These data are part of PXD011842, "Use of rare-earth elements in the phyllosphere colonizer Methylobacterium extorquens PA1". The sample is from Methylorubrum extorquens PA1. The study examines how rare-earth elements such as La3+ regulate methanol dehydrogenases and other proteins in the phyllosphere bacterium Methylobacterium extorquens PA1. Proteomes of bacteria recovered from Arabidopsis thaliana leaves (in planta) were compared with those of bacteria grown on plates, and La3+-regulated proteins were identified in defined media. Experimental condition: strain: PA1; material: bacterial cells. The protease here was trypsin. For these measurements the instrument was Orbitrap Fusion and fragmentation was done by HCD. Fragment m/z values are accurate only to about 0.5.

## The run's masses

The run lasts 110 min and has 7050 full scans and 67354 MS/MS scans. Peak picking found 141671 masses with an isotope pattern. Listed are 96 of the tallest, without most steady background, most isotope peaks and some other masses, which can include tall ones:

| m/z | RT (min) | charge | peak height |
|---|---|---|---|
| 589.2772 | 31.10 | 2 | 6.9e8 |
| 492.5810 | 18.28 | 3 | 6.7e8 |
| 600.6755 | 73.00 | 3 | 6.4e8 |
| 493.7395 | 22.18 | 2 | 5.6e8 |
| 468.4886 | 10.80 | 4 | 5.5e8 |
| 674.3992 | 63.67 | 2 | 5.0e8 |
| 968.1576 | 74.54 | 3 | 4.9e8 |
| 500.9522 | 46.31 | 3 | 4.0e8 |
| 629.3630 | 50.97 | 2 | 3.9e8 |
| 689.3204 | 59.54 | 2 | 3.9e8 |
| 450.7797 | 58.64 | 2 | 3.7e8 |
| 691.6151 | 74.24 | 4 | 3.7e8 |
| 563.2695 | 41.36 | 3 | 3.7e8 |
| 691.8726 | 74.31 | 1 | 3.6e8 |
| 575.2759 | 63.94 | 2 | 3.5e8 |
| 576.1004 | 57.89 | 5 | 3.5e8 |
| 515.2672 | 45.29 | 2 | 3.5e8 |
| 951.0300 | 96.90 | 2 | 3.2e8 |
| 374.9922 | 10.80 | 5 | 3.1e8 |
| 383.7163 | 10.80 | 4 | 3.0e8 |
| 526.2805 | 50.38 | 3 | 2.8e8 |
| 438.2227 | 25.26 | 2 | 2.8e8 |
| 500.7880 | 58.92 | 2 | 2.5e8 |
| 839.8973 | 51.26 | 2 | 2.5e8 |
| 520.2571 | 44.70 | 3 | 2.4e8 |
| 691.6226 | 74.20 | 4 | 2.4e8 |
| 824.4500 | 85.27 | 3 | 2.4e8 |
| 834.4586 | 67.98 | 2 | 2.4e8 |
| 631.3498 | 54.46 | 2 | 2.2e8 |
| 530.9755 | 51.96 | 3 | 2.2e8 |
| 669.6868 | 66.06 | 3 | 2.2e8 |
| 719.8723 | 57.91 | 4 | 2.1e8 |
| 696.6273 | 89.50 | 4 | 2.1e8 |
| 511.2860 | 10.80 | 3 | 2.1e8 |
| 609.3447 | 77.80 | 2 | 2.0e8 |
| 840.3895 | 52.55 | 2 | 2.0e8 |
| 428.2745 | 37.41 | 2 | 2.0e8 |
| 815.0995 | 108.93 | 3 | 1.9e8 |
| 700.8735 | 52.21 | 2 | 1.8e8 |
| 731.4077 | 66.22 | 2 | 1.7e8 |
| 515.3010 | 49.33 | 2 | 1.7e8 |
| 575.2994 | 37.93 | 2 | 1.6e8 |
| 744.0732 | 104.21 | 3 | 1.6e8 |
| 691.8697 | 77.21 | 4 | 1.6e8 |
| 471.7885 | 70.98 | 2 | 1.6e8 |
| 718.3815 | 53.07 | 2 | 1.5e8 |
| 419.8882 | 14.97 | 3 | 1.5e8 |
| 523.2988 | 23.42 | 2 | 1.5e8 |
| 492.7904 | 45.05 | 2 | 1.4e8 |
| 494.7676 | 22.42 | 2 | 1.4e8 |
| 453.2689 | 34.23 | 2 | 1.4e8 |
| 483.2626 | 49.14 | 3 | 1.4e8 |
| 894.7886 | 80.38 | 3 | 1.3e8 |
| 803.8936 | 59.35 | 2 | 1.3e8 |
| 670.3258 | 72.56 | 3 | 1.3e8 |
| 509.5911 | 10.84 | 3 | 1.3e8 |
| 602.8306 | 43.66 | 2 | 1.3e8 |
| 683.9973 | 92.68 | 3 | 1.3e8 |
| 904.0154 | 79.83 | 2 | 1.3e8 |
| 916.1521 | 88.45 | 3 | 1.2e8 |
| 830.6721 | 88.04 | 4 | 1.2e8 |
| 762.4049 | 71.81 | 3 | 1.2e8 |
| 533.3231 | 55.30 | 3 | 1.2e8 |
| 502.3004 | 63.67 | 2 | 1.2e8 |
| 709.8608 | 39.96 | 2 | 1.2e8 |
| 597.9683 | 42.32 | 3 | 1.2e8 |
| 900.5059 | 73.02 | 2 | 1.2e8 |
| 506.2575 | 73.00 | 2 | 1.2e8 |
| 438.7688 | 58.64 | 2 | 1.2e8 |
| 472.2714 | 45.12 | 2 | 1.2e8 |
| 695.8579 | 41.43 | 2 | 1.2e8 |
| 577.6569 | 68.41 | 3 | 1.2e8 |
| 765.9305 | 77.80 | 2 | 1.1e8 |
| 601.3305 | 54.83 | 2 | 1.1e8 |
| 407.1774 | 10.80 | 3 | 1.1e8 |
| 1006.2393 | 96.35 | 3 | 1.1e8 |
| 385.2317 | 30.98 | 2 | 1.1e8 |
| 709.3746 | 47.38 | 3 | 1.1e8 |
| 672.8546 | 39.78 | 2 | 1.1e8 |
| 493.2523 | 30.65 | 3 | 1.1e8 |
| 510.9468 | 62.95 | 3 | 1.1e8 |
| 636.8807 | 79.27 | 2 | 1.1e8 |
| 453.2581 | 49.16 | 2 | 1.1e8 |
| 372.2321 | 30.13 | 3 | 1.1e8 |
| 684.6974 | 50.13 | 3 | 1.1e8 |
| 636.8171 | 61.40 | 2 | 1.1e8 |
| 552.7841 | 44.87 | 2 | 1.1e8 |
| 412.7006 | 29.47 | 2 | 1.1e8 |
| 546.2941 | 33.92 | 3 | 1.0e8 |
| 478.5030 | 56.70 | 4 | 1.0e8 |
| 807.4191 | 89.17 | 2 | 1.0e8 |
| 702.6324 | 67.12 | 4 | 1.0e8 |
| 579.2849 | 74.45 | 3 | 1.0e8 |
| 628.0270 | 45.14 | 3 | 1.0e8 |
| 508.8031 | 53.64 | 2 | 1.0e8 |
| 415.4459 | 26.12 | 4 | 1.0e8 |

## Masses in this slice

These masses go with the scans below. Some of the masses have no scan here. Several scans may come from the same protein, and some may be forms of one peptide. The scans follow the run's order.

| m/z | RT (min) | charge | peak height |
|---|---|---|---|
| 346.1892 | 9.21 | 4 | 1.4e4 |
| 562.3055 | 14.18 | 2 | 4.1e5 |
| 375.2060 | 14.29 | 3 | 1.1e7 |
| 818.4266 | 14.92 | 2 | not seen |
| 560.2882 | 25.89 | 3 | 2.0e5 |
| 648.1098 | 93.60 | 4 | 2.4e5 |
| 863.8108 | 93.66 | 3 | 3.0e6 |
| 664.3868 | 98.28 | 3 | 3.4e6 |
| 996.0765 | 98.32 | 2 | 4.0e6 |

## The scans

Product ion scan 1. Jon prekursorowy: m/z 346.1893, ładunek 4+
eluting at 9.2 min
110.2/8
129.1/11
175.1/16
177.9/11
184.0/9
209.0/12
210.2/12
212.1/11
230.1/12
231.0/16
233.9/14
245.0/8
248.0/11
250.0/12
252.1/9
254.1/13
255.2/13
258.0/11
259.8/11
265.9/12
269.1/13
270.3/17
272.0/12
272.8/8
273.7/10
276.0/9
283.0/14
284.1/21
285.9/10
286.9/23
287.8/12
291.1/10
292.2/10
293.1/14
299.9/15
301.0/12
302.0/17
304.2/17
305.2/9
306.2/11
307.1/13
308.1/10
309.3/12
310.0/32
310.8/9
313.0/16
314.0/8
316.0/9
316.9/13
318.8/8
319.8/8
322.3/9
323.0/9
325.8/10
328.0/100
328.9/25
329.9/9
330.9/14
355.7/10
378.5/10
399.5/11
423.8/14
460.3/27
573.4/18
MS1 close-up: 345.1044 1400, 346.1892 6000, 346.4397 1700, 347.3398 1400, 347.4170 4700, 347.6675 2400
Annotated peaks:
328.0 → b6-18^2+
460.3 → y4
573.4 → y5
304.2 → y2
175.1 → y1
355.7 → y6^2+
110.2 → immonium H
Peptide matches:
#1 NKKM(ox)PGHLGVER - probable, 95%

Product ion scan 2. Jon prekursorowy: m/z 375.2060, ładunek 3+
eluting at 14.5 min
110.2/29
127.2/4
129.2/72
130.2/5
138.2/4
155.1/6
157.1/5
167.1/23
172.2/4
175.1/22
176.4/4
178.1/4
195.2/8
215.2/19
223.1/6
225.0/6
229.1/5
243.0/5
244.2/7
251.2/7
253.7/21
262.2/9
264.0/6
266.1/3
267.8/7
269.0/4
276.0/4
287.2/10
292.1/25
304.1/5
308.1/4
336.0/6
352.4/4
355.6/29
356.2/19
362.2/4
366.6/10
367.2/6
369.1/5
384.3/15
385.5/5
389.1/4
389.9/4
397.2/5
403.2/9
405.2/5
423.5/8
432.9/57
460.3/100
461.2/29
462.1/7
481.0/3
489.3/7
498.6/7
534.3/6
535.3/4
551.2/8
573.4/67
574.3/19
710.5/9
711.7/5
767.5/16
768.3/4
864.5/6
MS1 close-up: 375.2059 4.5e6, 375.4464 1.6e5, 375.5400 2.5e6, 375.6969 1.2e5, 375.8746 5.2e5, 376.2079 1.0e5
Relative to scan 1, this peptide measures about 258.13 Da lighter. The peaks in common include scan 1's y1, y2, y4, y5 and y6^2+.
Annotated peaks:
460.3 → y4
573.4 → y5
432.9 → y8^2+
110.2 → immonium H
355.6 → y6^2+
461.2 → y4 13C
175.1 → y1
574.3 → y5 13C
767.5 → y7
384.3 → y7^2+
287.2 → y5^2+ or y2-17
710.5 → y6
403.2 → y3
551.2 → b5
864.5 → y8
157.1 → y1-18
304.1 → y2
768.3 → y7 13C
Peptide matches:
#1 KMPGHLGVER - secure, 99%

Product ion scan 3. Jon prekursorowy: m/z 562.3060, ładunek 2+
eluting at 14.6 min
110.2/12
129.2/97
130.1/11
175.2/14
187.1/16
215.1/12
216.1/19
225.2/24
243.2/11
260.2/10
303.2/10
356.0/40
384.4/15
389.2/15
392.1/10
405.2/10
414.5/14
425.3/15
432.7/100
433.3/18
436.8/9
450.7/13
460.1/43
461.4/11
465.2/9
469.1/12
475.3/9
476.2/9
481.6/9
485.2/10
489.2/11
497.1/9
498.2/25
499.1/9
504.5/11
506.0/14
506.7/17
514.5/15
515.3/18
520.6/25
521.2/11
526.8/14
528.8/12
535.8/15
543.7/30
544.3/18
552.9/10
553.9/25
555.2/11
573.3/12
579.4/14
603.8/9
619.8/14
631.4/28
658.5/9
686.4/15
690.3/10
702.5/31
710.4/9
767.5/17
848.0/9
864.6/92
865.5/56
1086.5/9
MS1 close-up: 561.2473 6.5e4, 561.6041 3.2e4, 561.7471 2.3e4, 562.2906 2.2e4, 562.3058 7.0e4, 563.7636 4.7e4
Same neutral mass as scan 2, in a different charge state and at about the same time. Recurring here: that scan's y4, y5, y6, y6^2+, y7, y7^2+, y8 and y8^2+.
Annotated peaks:
432.7 → y8^2+
864.6 → y8
865.5 → y8 13C
460.1 → y4
356.0 → y6^2+
767.5 → y7
384.4 → y7^2+
175.2 → y1
573.3 → y5
110.2 → immonium H
243.2 → b2-17
260.2 → b2
710.4 → y6
Peptide matches:
#1 KMPGHLGVER - secure, 99%

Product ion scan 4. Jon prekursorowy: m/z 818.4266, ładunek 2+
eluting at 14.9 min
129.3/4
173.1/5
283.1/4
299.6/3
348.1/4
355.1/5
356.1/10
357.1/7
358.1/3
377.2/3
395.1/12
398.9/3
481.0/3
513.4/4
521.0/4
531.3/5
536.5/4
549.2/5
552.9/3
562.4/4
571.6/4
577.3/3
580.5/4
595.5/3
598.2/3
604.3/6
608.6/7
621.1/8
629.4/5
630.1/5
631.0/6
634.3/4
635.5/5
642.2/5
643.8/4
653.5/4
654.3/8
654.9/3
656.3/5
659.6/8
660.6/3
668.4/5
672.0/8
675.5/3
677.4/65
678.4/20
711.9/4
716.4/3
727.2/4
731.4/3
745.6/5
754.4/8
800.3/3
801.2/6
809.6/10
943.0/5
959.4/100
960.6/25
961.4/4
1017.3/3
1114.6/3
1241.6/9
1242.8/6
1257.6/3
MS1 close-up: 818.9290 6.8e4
Annotated peaks:
959.4 → b10
677.4 → y6
960.6 → b10 13C
678.4 → y6 13C
395.1 → y3
809.6 → p-18^2+
1241.6 → b13
672.0 → b14^2+
621.1 → b13^2+
1242.8 → b13 13C
173.1 → a2
562.4 → y5-18
377.2 → y3-18
716.4 → b8
Peptide matches:
#1 SIGSTGGRQDPGKTFK - probable, 90%

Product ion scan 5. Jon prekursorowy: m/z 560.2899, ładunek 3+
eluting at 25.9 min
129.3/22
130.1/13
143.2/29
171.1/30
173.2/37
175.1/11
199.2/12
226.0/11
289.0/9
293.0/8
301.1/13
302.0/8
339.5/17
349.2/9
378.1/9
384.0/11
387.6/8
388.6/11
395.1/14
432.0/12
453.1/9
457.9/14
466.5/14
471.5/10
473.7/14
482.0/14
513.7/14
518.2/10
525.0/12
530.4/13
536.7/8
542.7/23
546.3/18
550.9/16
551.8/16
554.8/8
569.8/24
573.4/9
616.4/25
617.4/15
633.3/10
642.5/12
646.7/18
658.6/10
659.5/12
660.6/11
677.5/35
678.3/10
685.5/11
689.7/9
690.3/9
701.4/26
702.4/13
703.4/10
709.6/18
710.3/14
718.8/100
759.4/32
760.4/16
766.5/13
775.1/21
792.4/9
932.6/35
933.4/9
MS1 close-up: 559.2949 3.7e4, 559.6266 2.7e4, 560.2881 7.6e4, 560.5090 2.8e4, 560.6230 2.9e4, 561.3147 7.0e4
Relative to scan 4, the neutral mass is about 43.01 Da heavier. Shared peaks include that scan's y3 and y6. Moved by the same mass: scan 4's b8 to 759.4.
Annotated peaks:
718.8 → y14^2+
677.5 → y6
759.4 → b8
775.1 → y15^2+
546.3 → b6
646.7 → y12^2+
339.5 → y6^2+
760.4 → b8 13C
395.1 → y3
301.1 → b3
678.3 → y6 13C
792.4 → y7
Peptide matches:
#1 (carb)-SIGSTGGRQDPGKTFK - probable, 90%

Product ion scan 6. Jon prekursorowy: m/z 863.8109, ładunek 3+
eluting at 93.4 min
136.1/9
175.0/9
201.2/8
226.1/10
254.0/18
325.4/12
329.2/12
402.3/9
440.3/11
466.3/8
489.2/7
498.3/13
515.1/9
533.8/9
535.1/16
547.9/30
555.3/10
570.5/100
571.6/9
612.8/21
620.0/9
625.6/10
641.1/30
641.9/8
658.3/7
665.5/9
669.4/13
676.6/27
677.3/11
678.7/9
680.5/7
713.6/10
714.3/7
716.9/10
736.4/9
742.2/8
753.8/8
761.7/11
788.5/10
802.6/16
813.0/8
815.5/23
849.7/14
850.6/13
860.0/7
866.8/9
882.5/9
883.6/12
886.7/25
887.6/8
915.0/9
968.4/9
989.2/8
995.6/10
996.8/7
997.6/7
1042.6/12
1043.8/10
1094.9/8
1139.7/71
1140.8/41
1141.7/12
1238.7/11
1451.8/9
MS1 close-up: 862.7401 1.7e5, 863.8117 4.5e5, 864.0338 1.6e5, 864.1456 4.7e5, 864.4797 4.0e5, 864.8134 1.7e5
Annotated peaks:
570.5 → y11^2+
1139.7 → y11
1140.8 → y11 13C
641.1 → b12^2+
547.9 → b10^2+
676.6 → b13^2+
886.7 → y8
815.5 → y7
612.8 → b11^2+
498.3 → b9^2+ or y4-17
1042.6 → y10
1238.7 → y12
995.6 → b9
1043.8 → y10 13C
716.9 → b14-18^2+ or y21^3+
402.3 → y3
175.0 → y1
882.5 → b8
620.0 → y12^2+
1094.9 → b22^2+
887.6 → y8 13C
996.8 → b9 13C
Peptide matches:
#1 TDPERGLILVEGAVPGVAGGWIQVR - secure, 99%

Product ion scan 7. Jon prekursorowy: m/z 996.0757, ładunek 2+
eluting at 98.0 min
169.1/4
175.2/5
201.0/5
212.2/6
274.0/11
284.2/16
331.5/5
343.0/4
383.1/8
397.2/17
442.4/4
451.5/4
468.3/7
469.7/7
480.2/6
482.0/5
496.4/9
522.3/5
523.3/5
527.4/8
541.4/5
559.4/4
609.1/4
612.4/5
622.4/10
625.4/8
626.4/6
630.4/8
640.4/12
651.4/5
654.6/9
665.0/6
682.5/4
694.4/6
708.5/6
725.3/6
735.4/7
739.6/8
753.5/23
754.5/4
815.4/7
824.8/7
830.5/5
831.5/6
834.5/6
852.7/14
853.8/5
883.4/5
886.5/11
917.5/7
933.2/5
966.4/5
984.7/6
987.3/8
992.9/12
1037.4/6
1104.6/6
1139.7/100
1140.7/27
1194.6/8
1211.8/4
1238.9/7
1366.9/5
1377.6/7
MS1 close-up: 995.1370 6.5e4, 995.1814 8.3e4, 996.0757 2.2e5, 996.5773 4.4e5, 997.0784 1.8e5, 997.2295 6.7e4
Relative to scan 6, the neutral mass is about 598.27 Da lighter. Recurring here: that scan's y1, y7, y8 and y11. Shifted by that mass: that scan's b8 to 284.2 (b3 here), b9 to 397.2 (b4 here).
Annotated peaks:
1139.7 → y11
1140.7 → y11 13C
753.5 → b8
397.2 → b4
284.2 → b3
852.7 → b9
886.5 → y8
496.4 → b5
654.6 → a7
739.6 → y15-18^2+
987.3 → p-18^2+
625.4 → b6
468.3 → a5
815.4 → y7
735.4 → b8-18
834.5 → b9-18
175.2 → y1
853.8 → b9 13C
1366.9 → y14
754.5 → b8 13C
682.5 → b7
Peptide matches:
#1 GLILVEGAVPGVAGGWIQVR - secure, 99%

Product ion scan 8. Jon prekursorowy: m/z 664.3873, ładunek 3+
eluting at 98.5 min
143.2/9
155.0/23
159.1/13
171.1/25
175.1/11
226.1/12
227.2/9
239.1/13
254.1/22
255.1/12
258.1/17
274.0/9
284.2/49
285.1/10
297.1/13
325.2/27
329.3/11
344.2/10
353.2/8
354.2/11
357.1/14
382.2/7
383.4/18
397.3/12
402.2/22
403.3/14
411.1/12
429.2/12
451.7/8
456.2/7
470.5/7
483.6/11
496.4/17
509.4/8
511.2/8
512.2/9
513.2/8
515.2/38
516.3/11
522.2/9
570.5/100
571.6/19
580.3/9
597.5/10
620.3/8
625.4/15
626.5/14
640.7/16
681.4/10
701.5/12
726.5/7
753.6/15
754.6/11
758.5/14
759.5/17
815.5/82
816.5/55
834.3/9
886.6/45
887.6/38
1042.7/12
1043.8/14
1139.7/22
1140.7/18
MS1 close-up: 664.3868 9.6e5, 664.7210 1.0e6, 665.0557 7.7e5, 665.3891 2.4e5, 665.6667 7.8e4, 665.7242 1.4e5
Same neutral mass as scan 7, at another charge and at about the same time. The peaks in common include that scan's b4, b5, b6, b8, y1, y7, y8 and y11.
Annotated peaks:
570.5 → y11^2+
815.5 → y7
816.5 → y7 13C
284.2 → b3
886.6 → y8
515.2 → y4
171.1 → b2
402.2 → y3
1139.7 → y11
1140.7 → y11 13C
496.4 → b5
625.4 → b6
753.6 → b8
758.5 → y6
159.1 → immonium W
1042.7 → y10
397.3 → b4
701.5 → y5
516.3 → y4 13C
175.1 → y1
143.2 → a2
522.2 → y10^2+
274.0 → y2
620.3 → y12^2+
Peptide matches:
#1 GLILVEGAVPGVAGGWIQVR - secure, 99%

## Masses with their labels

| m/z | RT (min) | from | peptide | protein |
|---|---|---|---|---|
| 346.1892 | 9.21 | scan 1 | NKKM(ox)PGHLGVER | rplC |
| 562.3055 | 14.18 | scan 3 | KMPGHLGVER | rplC |
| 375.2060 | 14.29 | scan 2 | KMPGHLGVER | rplC |
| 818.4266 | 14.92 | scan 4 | SIGSTGGRQDPGKTFK | rplC |
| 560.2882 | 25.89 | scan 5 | (carb)-SIGSTGGRQDPGKTFK | rplC |
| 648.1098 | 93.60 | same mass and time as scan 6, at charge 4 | TDPERGLILVEGAVPGVAGGWIQVR | rplC |
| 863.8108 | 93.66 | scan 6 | TDPERGLILVEGAVPGVAGGWIQVR | rplC |
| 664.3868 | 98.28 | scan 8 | GLILVEGAVPGVAGGWIQVR | rplC |
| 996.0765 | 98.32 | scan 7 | GLILVEGAVPGVAGGWIQVR | rplC |

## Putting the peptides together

- Scans 1, 2, 3, 4, 5, 6, 7 and 8: 5 peptides of Large ribosomal subunit protein uL3 (rplC, A9W4Q1, Methylorubrum extorquens). These scans cover residues 143-170 and 181-205 of its 246 residues.